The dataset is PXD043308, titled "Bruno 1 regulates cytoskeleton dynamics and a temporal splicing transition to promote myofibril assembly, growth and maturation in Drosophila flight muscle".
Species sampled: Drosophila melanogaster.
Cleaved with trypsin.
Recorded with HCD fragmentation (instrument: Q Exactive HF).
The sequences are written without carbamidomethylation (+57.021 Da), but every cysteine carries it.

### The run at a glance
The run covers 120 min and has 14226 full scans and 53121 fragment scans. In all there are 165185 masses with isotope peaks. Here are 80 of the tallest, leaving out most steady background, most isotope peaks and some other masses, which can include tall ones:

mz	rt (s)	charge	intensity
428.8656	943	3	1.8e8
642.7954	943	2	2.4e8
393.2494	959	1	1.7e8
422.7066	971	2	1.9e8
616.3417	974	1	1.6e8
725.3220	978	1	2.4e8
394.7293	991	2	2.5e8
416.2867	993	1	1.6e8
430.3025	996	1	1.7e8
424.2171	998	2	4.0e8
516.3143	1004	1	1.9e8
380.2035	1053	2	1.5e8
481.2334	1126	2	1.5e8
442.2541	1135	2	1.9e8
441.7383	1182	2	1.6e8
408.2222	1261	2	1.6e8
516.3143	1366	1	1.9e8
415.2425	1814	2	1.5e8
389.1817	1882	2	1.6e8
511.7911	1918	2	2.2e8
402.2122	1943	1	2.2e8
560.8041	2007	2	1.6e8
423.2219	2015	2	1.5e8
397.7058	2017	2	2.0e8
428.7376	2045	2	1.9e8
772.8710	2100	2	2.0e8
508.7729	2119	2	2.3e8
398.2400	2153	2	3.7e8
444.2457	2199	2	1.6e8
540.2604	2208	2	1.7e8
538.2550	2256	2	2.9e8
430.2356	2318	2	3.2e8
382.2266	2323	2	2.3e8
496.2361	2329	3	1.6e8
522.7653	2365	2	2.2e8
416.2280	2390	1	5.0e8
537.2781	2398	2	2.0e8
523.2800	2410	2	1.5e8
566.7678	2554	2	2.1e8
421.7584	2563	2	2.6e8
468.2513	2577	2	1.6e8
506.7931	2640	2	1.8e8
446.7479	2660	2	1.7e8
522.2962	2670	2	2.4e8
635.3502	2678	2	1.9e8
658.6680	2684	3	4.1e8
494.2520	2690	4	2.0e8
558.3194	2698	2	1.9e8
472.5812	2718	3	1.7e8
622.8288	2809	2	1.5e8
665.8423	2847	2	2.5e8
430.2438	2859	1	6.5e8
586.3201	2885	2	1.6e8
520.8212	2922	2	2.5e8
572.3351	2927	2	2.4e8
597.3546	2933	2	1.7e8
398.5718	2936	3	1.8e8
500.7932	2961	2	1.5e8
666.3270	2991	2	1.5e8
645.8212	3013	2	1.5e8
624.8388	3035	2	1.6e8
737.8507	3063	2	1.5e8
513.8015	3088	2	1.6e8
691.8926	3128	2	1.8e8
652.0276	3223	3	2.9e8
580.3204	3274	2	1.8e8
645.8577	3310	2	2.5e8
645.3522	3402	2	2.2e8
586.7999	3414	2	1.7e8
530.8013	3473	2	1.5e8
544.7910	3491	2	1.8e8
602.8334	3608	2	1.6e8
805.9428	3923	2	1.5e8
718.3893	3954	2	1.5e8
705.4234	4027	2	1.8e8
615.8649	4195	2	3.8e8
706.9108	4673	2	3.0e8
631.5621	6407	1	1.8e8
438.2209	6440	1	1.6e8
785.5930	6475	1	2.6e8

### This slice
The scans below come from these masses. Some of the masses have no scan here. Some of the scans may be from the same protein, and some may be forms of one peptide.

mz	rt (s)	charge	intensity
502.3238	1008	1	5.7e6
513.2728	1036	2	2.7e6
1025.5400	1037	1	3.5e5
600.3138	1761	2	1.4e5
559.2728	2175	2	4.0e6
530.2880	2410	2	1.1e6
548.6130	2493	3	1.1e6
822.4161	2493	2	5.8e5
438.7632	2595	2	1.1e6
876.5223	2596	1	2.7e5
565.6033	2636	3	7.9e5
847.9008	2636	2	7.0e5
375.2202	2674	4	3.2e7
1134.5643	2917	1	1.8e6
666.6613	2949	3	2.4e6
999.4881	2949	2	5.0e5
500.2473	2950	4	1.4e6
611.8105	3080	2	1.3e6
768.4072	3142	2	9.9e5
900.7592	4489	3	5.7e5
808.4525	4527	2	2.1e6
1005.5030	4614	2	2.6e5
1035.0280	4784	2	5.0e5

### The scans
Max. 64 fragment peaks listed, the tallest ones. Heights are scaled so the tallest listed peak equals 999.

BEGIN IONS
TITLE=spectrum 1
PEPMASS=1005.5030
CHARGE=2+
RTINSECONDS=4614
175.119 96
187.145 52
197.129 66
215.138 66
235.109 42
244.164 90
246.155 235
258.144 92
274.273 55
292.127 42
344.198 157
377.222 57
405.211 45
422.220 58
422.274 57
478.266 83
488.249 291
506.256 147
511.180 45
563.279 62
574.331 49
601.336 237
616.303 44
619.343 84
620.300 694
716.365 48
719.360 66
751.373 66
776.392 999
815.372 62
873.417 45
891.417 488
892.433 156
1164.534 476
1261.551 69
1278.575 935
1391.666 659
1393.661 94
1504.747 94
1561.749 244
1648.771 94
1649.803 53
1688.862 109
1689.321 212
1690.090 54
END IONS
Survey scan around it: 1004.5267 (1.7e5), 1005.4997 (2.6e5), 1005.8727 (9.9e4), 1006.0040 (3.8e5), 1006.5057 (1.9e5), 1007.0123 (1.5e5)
Peptide: ITFSGLLNCLDGVGSTEAR [99%]
From: Mitochondrial chaperone BCS1 (CG4908, Q1EHJ2)
Peak identities: 175.119 (y1); 246.155 (y2); 563.279 (y5); 620.300 (y6); 719.360 (y7); 776.392 (y8); 891.417 (y9); 1164.534 (y11); 1278.575 (y12); 1391.666 (y13); 1504.747 (y14); 1561.749 (y15); 1648.771 (y16); 215.138 (b2); 506.256 (b5); 619.343 (b6); 873.417 (y9-H2O); 1261.551 (y12-NH3); 197.129 (b2-H2O); 344.198 (b3-H2O); 488.249 (b5-H2O); 601.336 (b6-H2O); 187.145 (a2); 478.266 (a5); 235.109 (internal FS); 258.144 (internal SGL); 292.127 (internal FSG); 405.211 (internal FSGL)

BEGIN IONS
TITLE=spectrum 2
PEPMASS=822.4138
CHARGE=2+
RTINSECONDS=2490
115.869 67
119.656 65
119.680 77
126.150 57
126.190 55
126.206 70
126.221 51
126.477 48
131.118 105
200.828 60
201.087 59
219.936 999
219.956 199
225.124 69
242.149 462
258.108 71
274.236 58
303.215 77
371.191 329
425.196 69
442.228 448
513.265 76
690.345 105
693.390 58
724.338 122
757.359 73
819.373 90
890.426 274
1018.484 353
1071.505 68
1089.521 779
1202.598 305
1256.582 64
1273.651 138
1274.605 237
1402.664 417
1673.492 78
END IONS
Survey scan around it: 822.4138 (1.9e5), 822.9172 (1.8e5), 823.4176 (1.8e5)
Peptide: IQEAIAQAEEEERK [99%]
From: Hsp90 co-chaperone Cdc37 (Cdc37, Q24276)
Peak identities: 303.215 (y2); 690.345 (y5); 819.373 (y6); 890.426 (y7); 1018.484 (y8); 1089.521 (y9); 1202.598 (y10); 1273.651 (y11); 1402.664 (y12); 242.149 (b2); 371.191 (b3); 442.228 (b4); 1071.505 (y9-H2O); 757.359 (y13-NH3++); 225.124 (b2-NH3); 425.196 (b4-NH3); 201.087 (internal EA); 258.108 (internal QE)

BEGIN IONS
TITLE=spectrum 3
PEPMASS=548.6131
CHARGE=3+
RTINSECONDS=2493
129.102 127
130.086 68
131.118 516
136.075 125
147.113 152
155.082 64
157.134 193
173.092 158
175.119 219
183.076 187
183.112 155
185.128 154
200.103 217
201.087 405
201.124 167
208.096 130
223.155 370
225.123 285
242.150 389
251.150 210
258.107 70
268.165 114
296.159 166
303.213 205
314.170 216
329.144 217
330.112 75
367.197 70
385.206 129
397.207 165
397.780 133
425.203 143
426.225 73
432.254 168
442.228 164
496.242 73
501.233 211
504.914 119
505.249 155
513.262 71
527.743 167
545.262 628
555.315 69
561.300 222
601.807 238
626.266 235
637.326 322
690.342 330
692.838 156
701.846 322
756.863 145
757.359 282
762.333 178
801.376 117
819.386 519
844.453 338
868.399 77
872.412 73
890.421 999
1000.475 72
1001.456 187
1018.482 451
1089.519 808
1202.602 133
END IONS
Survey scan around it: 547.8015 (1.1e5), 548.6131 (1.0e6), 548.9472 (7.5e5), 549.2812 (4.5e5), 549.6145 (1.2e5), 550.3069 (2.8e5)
The same neutral mass as scan 2, in a different charge state and at about the same time. Recurring here: that scan's b4, y2, y5, y6, y7, y8, y9 and y10.
Peptide: IQEAIAQAEEEERK [99%]
From: Hsp90 co-chaperone Cdc37 (Cdc37, Q24276)
Peak identities: 147.113 (y1); 303.213 (y2); 432.254 (y3); 561.300 (y4); 690.342 (y5); 819.386 (y6); 890.421 (y7); 1018.482 (y8); 1089.519 (y9); 545.262 (y9++); 1202.602 (y10); 601.807 (y10++); 637.326 (y11++); 701.846 (y12++); 242.150 (b2); 442.228 (b4); 555.315 (b5); 129.102 (y1-H2O); 130.086 (y1-NH3); 801.376 (y6-H2O); 872.412 (y7-H2O); 1000.475 (y8-H2O); 1001.456 (y8-NH3); 501.233 (y8-NH3++); 692.838 (y12-H2O++); 756.863 (y13-H2O++); 757.359 (y13-NH3++); 225.123 (b2-NH3); 425.203 (b4-NH3); 157.134 (internal AI-CO); 173.092 (internal EA-CO); 183.076 (internal EA-H2O); 185.128 (internal AI); 200.103 (internal AQ); 201.087 (internal EA); 258.107 (internal QE); 296.159 (internal EAI-H2O); 314.170 (internal EAI); 329.144 (internal QEA); 385.206 (internal EAIA)

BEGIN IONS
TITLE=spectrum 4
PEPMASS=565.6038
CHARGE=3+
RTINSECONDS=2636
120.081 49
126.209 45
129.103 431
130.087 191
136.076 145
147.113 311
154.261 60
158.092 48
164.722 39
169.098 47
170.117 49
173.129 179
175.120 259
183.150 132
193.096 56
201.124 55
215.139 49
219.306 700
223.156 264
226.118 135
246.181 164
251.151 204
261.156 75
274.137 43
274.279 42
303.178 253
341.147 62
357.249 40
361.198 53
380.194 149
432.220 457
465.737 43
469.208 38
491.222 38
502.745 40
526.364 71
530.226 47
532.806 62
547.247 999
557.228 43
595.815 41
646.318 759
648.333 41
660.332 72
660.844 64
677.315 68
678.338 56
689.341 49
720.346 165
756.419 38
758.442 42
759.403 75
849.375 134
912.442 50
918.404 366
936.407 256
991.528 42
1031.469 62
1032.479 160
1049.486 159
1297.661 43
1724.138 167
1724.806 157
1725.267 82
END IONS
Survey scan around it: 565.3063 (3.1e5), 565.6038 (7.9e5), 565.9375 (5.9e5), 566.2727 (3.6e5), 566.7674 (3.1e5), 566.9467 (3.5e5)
Peptide: LEHPGGEESLVDEAGR [99%]
From: Cytochrome b5 (CG3566-RB, D2NUJ7)
Peak identities: 175.120 (y1); 303.178 (y3); 432.220 (y4); 547.247 (y5); 646.318 (y6); 759.403 (y7); 380.194 (b3); 849.375 (b8); 936.407 (b9); 1049.486 (b10); 158.092 (y1-NH3); 530.226 (y5-NH3); 918.404 (b9-H2O); 215.139 (a2); 173.129 (internal SL-CO); 201.124 (internal SL); 341.147 (internal PGGE)

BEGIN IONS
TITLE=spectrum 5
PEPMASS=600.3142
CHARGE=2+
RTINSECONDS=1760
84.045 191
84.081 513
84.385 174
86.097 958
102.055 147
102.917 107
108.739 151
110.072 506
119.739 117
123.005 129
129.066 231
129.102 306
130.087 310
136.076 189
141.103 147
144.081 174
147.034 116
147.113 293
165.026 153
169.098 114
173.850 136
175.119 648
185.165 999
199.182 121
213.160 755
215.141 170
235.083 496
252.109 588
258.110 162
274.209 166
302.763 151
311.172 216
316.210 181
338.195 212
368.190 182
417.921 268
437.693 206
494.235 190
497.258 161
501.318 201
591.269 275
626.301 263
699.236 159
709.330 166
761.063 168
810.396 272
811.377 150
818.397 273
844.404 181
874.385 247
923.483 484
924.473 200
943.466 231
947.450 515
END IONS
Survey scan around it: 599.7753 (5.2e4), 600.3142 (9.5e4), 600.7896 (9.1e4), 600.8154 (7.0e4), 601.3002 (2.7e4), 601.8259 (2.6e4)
Peptide: VIITM(ox)EHNAR [65%]
From: Succinyl-CoA:3-ketoacid-coenzyme A transferase, mitochondrial (Scot, Q9W058), if the peptide is right
Peak identities: 175.119 (y1); 497.258 (y4); 626.301 (y5); 874.385 (y7); 437.693 (y7++); 494.235 (y8++); 213.160 (b2); 185.165 (a2); 84.045 (immonium E-H2O); 86.097 (immonium L/I); 102.055 (immonium E); 110.072 (immonium H)

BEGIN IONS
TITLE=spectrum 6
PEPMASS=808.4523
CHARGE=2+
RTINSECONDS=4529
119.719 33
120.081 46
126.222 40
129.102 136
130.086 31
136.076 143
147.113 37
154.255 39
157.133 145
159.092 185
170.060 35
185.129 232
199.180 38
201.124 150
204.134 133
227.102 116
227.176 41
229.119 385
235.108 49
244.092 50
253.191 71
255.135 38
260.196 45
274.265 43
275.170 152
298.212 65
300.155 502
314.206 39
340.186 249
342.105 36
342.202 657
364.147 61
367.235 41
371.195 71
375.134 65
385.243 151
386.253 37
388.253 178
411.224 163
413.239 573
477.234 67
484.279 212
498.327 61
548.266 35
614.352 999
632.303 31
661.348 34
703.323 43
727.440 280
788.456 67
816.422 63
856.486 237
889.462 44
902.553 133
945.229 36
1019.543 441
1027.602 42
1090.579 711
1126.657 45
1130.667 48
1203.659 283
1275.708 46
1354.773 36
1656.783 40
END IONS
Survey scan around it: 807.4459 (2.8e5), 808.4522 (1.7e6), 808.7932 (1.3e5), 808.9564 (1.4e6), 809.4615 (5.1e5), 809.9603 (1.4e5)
Peptide: LDLAIAYELPELAGK [99%]
From: RE20510p (tmn, Q8I0D4)
Peak identities: 147.113 (y1); 204.134 (y2); 275.170 (y3); 388.253 (y4); 614.352 (y6); 727.440 (y7); 856.486 (y8); 1019.543 (y9); 1090.579 (y10); 1203.659 (y11); 229.119 (b2); 342.202 (b3); 413.239 (b4); 889.462 (b8); 129.102 (y1-H2O); 130.086 (y1-NH3); 201.124 (a2); 314.206 (a3); 385.243 (a4); 157.133 (internal LA-CO); 185.129 (internal LA); 227.102 (internal PE); 235.108 (internal AY); 298.212 (internal LAI); 300.155 (internal DLA); 340.186 (internal ELP); 371.195 (internal ELAG); 411.224 (internal PELA); 477.234 (internal IAYE); 136.076 (immonium Y)

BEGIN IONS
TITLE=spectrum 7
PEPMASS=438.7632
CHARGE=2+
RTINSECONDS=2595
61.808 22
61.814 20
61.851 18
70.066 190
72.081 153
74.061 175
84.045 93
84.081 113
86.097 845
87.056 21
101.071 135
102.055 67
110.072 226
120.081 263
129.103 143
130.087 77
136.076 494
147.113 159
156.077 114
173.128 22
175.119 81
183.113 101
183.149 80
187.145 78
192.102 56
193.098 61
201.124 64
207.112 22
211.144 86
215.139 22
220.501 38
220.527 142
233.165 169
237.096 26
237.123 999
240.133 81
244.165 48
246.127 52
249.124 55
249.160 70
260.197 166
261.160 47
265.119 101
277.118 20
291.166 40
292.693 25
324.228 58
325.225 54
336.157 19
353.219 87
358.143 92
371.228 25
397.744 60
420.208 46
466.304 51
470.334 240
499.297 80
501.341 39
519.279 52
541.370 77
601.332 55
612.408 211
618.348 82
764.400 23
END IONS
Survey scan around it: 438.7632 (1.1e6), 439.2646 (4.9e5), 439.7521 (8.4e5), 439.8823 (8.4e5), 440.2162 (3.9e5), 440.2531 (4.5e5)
Peptide: TYAAPIIK [99%]
From: GEO12049p1 (Dmel\CG13042, Q9VV26)
Peak identities: 147.113 (y1); 260.197 (y2); 470.334 (y4); 541.370 (y5); 612.408 (y6); 265.119 (b2); 336.157 (b3); 129.103 (y1-H2O); 130.087 (y1-NH3); 74.061 (a1); 237.123 (a2); 183.149 (internal PI-CO); 211.144 (internal PI); 240.133 (internal AAP); 324.228 (internal PII); 353.219 (internal AAPI); 70.066 (immonium P); 84.081 (immonium K-NH3); 86.097 (immonium L/I); 136.076 (immonium Y)

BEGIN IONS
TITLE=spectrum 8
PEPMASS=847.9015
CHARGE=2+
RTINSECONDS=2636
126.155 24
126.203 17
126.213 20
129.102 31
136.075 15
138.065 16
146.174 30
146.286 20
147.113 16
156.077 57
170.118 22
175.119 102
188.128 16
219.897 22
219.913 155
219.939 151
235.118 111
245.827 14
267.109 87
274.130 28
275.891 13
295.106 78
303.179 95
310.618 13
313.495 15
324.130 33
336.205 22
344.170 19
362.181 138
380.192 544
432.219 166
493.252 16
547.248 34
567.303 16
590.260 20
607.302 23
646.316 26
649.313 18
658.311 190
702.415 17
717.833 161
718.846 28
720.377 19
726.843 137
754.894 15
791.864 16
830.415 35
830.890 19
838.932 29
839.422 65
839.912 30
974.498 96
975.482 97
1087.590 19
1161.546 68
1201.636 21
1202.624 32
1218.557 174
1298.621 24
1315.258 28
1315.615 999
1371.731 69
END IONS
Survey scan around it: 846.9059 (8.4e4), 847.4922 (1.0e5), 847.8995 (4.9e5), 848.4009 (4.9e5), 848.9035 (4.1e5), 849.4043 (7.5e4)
The same neutral mass as scan 4, at another charge and at about the same time. The peaks in common include that scan's b3, y1, y3, y4, y5 and y6.
Peptide: LEHPGGEESLVDEAGR [99%]
From: Cytochrome b5 (CG3566-RB, D2NUJ7)
Peak identities: 175.119 (y1); 303.179 (y3); 432.219 (y4); 547.248 (y5); 646.316 (y6); 975.482 (y9); 1161.546 (y11); 1218.557 (y12); 1315.615 (y13); 658.311 (y13++); 726.843 (y14++); 380.192 (b3); 649.313 (y13-H2O++); 717.833 (y14-H2O++); 362.181 (b3-H2O); 235.118 (internal HP); 267.109 (internal EH)

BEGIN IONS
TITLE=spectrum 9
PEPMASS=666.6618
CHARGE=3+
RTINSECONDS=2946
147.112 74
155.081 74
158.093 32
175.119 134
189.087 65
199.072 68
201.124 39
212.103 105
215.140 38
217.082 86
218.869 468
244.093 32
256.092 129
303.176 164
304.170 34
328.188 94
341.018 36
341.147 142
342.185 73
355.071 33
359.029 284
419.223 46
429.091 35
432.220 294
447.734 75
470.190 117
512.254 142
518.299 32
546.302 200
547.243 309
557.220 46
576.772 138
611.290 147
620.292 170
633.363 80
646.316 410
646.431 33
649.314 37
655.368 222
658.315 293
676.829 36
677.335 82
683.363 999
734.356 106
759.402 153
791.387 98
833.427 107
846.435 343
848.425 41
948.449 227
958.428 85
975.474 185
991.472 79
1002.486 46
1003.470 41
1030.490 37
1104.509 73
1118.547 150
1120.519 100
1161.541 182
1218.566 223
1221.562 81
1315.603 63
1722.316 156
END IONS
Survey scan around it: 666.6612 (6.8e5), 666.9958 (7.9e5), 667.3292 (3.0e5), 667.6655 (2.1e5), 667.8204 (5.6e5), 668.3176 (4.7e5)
Relative to scan 4, this peptide measures about 303.17 Da heavier. Shared peaks include that scan's y1, y3, y4, y5, y6 and y7. Shifted by that mass: scan 4's b3 to 683.363 (b5 here).
Peptide: FRLEHPGGEESLVDEAGR [99%]
From: Cytochrome b5 (CG3566-RB, D2NUJ7)
Peak identities: 175.119 (y1); 303.176 (y3); 432.220 (y4); 547.243 (y5); 646.316 (y6); 759.402 (y7); 846.435 (y8); 975.474 (y9); 1104.509 (y10); 1161.541 (y11); 1218.566 (y12); 1315.603 (y13); 658.315 (y13++); 546.302 (b4); 683.363 (b5); 342.185 (b5++); 419.223 (b7++); 447.734 (b8++); 512.254 (b9++); 576.772 (b10++); 620.292 (b11++); 676.829 (b12++); 158.093 (y1-NH3); 649.314 (y13-H2O++); 1221.562 (b11-H2O); 611.290 (b11-H2O++); 655.368 (a5); 155.081 (internal PG); 189.087 (internal ES-CO); 199.072 (internal ES-H2O); 201.124 (internal SL); 212.103 (internal PGG); 217.082 (internal ES); 244.093 (internal GGE); 328.188 (internal LVD); 341.147 (internal PGGE); 470.190 (internal PGGEE); 557.220 (internal PGGEES)

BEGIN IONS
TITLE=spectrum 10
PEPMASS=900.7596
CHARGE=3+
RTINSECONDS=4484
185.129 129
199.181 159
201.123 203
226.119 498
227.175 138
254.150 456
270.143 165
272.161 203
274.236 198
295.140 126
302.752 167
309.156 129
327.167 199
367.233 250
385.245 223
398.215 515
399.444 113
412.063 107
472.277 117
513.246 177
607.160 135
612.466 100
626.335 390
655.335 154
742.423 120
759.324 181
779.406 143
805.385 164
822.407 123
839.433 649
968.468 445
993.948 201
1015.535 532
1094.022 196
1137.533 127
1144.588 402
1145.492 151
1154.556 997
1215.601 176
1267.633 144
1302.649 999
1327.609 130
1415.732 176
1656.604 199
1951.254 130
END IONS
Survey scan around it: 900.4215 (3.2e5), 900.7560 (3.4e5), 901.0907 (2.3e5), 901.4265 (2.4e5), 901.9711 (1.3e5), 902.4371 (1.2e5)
Peptide: LSSPQTVIDSCEDIWENVLDHNK isolated at M+1 [90%]
From: Mitochondrial chaperone BCS1 (CG4908, Q1EHJ2)
Peak identities: 398.215 (y3); 513.246 (y4); 626.335 (y5); 839.433 (y7); 968.468 (y8); 1154.556 (y9); 1267.633 (y10); 993.948 (y16++); 1094.022 (y18++); 201.123 (b2); 822.407 (y7-NH3); 1137.533 (y9-NH3); 270.143 (b3-H2O); 309.156 (internal PQT-H2O); 327.167 (internal PQT)

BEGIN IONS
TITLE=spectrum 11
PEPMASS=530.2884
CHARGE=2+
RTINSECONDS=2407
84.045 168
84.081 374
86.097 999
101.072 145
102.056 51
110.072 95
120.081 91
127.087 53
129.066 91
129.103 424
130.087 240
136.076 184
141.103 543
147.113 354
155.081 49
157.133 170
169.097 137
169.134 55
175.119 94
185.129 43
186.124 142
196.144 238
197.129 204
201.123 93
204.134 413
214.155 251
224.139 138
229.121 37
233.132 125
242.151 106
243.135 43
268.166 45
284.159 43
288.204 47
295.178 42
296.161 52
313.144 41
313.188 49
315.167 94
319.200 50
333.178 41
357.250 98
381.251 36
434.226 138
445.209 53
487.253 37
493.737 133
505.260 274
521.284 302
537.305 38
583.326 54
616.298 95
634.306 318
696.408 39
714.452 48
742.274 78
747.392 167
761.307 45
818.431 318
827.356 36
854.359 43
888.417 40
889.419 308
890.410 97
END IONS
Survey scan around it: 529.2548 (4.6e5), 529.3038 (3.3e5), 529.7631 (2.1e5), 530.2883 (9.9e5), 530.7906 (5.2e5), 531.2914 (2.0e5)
Peptide: QLALEATEGK [99%]
From: Mitochondrial chaperone BCS1 (CG4908, Q1EHJ2)
Peak identities: 147.113 (y1); 204.134 (y2); 333.178 (y3); 434.226 (y4); 505.260 (y5); 634.306 (y6); 747.392 (y7); 818.431 (y8); 242.151 (b2); 313.188 (b3); 129.103 (y1-H2O); 130.087 (y1-NH3); 186.124 (y2-H2O); 315.167 (y3-H2O); 487.253 (y5-H2O); 616.298 (y6-H2O); 224.139 (b2-H2O); 295.178 (b3-H2O); 296.161 (b3-NH3); 537.305 (b5-H2O); 101.072 (a1); 214.155 (a2); 521.284 (precursor-H2O++); 157.133 (internal LA-CO); 185.129 (internal LA); 243.135 (internal LE); 84.045 (immonium E-H2O); 84.081 (immonium K-NH3); 86.097 (immonium L/I); 102.056 (immonium E)

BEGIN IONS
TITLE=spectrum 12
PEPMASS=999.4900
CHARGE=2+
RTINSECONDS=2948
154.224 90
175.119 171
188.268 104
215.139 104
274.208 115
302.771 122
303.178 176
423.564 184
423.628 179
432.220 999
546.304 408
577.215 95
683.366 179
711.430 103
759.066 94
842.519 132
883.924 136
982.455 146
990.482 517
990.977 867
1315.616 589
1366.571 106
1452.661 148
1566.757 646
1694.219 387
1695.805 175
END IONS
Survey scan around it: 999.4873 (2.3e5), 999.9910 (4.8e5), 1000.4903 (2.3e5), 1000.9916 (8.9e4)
Same neutral mass as scan 9, in a different charge state and at about the same time. The peaks in common include that scan's b4, b5, y1, y3, y4 and y13.
Peptide: FRLEHPGGEESLVDEAGR [90%]
From: Cytochrome b5 (CG3566-RB, D2NUJ7)
Peak identities: 175.119 (y1); 303.178 (y3); 432.220 (y4); 1315.616 (y13); 1452.661 (y14); 546.304 (b4); 683.366 (b5); 1566.757 (b14); 1695.805 (b15); 883.924 (b16++); 990.482 (precursor-H2O++); 990.977 (precursor-NH3++)

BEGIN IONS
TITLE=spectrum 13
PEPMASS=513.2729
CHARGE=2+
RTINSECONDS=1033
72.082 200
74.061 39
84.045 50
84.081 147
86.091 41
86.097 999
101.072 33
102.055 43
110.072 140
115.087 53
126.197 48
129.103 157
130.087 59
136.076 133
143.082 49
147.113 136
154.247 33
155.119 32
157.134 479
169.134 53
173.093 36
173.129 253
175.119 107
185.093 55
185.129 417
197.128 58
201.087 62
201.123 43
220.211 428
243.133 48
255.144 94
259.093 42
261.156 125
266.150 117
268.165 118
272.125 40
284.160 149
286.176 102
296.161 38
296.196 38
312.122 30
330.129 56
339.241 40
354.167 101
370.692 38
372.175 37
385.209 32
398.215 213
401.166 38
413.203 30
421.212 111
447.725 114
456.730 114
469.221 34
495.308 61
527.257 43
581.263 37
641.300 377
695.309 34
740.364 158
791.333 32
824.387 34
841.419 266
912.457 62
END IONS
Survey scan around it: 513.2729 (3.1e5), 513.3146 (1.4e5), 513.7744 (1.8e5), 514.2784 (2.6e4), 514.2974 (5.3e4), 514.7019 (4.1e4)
Peptide: LATVNEHNK [99%]
From: Cytochrome b5 (CG3566-RB, D2NUJ7)
Peak identities: 147.113 (y1); 261.156 (y2); 398.215 (y3); 527.257 (y4); 641.300 (y5); 740.364 (y6); 370.692 (y6++); 841.419 (y7); 421.212 (y7++); 912.457 (y8); 456.730 (y8++); 185.129 (b2); 286.176 (b3); 129.103 (y1-H2O); 130.087 (y1-NH3); 824.387 (y7-NH3); 447.725 (y8-H2O++); 268.165 (b3-H2O); 157.134 (a2); 173.093 (internal AT); 173.129 (internal TV-CO); 201.123 (internal TV); 72.082 (immonium V); 74.061 (immonium T); 84.045 (immonium E-H2O); 84.081 (immonium K-NH3); 86.097 (immonium L/I); 102.055 (immonium E); 110.072 (immonium H)

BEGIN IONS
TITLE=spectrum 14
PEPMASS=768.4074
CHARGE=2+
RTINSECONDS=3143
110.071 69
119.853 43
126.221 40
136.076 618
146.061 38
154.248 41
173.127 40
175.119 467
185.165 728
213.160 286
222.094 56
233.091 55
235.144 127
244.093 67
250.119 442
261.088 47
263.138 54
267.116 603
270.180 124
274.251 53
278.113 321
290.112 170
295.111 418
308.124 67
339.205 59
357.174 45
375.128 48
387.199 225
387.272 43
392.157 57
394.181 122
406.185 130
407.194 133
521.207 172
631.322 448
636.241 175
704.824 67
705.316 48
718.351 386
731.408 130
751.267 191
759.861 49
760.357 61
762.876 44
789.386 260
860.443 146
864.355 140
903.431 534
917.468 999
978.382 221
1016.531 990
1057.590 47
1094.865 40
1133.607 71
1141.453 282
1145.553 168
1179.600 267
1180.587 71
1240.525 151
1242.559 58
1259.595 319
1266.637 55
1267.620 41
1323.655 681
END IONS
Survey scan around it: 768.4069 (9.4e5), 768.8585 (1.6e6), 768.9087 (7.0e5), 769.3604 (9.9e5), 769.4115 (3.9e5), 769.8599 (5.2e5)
Peptide: VIGSYVGENTELVR [99%]
From: Succinyl-CoA:3-ketoacid-coenzyme A transferase, mitochondrial (Scot, Q9W058)
Peak identities: 175.119 (y1); 387.272 (y3); 731.408 (y6); 860.443 (y7); 917.468 (y8); 1016.531 (y9); 1179.600 (y10); 1266.637 (y11); 1323.655 (y12); 213.160 (b2); 270.180 (b3); 339.205 (b4-H2O); 185.165 (a2); 235.144 (internal YV-CO); 244.093 (internal EN); 263.138 (internal YV); 290.112 (internal GSY-H2O); 308.124 (internal GSY); 407.194 (internal GSYV); 136.076 (immonium Y)
Probably co-isolated: NYNELNASPFPDR (2+), giving 278.113 (b2); 387.199 (y3); 392.157 (b3); 631.322 (y5); 718.351 (y6); 789.386 (y7); 903.431 (y8); 1145.553 (y10); 1259.595 (y11)

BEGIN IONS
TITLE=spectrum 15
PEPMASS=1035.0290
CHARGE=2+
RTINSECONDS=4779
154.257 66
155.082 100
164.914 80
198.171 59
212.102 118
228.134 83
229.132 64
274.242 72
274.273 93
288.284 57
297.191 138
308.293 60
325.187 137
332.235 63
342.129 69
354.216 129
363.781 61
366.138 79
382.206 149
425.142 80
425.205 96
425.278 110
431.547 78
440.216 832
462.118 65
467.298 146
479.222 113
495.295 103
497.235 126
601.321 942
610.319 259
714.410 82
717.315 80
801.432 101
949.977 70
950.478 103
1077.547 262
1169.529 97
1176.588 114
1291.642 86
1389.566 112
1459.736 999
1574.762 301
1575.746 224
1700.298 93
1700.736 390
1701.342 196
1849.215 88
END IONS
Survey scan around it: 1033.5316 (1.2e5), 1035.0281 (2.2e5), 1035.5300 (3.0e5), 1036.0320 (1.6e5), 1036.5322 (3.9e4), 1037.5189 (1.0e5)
Peptide: LGPGGLDPADVFESLPDELK [99%]
From: Hsp90 co-chaperone Cdc37 (Cdc37, Q24276)
Peak identities: 601.321 (y5); 714.410 (y6); 801.432 (y7); 1077.547 (y9); 1291.642 (y11); 1459.736 (y13); 1574.762 (y14); 949.977 (y18++); 325.187 (b4); 382.206 (b5); 495.295 (b6); 610.319 (b7); 297.191 (a4); 354.216 (a5); 467.298 (a6); 155.082 (internal GP); 212.102 (internal GPG); 228.134 (internal GGL); 342.129 (internal PDE); 440.216 (internal PGGLD); 950.478 (y18++ iso1)

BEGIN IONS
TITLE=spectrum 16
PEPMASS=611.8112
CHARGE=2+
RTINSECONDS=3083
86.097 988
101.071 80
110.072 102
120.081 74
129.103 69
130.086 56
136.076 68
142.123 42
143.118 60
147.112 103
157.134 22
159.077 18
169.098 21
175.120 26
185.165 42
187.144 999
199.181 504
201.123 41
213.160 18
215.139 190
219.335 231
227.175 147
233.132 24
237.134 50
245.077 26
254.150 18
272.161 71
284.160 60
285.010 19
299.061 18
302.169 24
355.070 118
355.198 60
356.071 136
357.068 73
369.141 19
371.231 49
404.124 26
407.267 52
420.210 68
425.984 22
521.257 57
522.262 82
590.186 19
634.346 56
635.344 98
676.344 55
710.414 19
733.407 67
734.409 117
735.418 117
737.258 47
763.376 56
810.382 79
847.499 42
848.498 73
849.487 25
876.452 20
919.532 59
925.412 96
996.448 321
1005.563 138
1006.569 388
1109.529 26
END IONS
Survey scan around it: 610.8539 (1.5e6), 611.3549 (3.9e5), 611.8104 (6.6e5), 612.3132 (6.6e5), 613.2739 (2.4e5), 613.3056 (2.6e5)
Peptide: IIADCQDFIK [99%]
From: Mitochondrial chaperone BCS1 (CG4908, Q1EHJ2)
Peak identities: 147.112 (y1); 407.267 (y3); 810.382 (y6); 925.412 (y7); 996.448 (y8); 1109.529 (y9); 227.175 (b2); 129.103 (y1-H2O); 130.086 (y1-NH3); 199.181 (a2); 404.124 (internal DCQ); 86.097 (immonium L/I); 101.071 (immonium Q); 120.081 (immonium F)

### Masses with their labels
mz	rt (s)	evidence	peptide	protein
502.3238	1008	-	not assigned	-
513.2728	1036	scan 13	LATVNEHNK	Cytochrome b5 (D2NUJ7)
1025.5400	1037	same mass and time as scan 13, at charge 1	LATVNEHNK	Cytochrome b5 (D2NUJ7)
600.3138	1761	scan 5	VIITM(ox)EHNAR (uncertain)	Scot, if the peptide is right
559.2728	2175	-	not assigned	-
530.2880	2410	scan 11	QLALEATEGK	Mitochondrial chaperone BCS1 (Q1EHJ2)
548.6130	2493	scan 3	IQEAIAQAEEEERK	Cdc37
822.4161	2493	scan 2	IQEAIAQAEEEERK	Cdc37
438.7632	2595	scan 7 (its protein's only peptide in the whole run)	TYAAPIIK	GEO12049p1 (Q9VV26) (rests on one peptide)
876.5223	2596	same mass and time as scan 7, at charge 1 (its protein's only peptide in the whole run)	TYAAPIIK	GEO12049p1 (Q9VV26) (rests on one peptide)
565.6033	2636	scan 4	LEHPGGEESLVDEAGR	Cytochrome b5 (D2NUJ7)
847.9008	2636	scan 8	LEHPGGEESLVDEAGR	Cytochrome b5 (D2NUJ7)
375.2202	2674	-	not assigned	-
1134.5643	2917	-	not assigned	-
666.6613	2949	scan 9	FRLEHPGGEESLVDEAGR	Cytochrome b5 (D2NUJ7)
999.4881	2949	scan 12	FRLEHPGGEESLVDEAGR	Cytochrome b5 (D2NUJ7)
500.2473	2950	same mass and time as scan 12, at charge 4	FRLEHPGGEESLVDEAGR	Cytochrome b5 (D2NUJ7)
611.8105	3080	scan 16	IIADCQDFIK	Mitochondrial chaperone BCS1 (Q1EHJ2)
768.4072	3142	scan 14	VIGSYVGENTELVR	Scot
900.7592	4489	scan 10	LSSPQTVIDSCEDIWENVLDHNK isolated at M+1	Mitochondrial chaperone BCS1 (Q1EHJ2)
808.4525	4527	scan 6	LDLAIAYELPELAGK	tmn
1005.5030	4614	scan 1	ITFSGLLNCLDGVGSTEAR	Mitochondrial chaperone BCS1 (Q1EHJ2)
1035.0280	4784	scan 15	LGPGGLDPADVFESLPDELK	Cdc37

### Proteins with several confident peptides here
- Scans 1, 10, 11 and 16: 4 peptides of Mitochondrial chaperone BCS1 (CG4908, Q1EHJ2). These scans cover residues 157-166, 202-211, 308-326 and 406-428 of its 437 residues.
- Scans 2, 3 and 15: 2 peptides of Hsp90 co-chaperone Cdc37 (Cdc37, Q24276). These scans cover residues 267-280 and 283-302 of its 389 residues.
- Scans 4, 8, 9, 12 and 13: 3 peptides of Cytochrome b5 (CG3566-RB, D2NUJ7). These scans cover residues 12-20 and 38-55 of its 122 residues.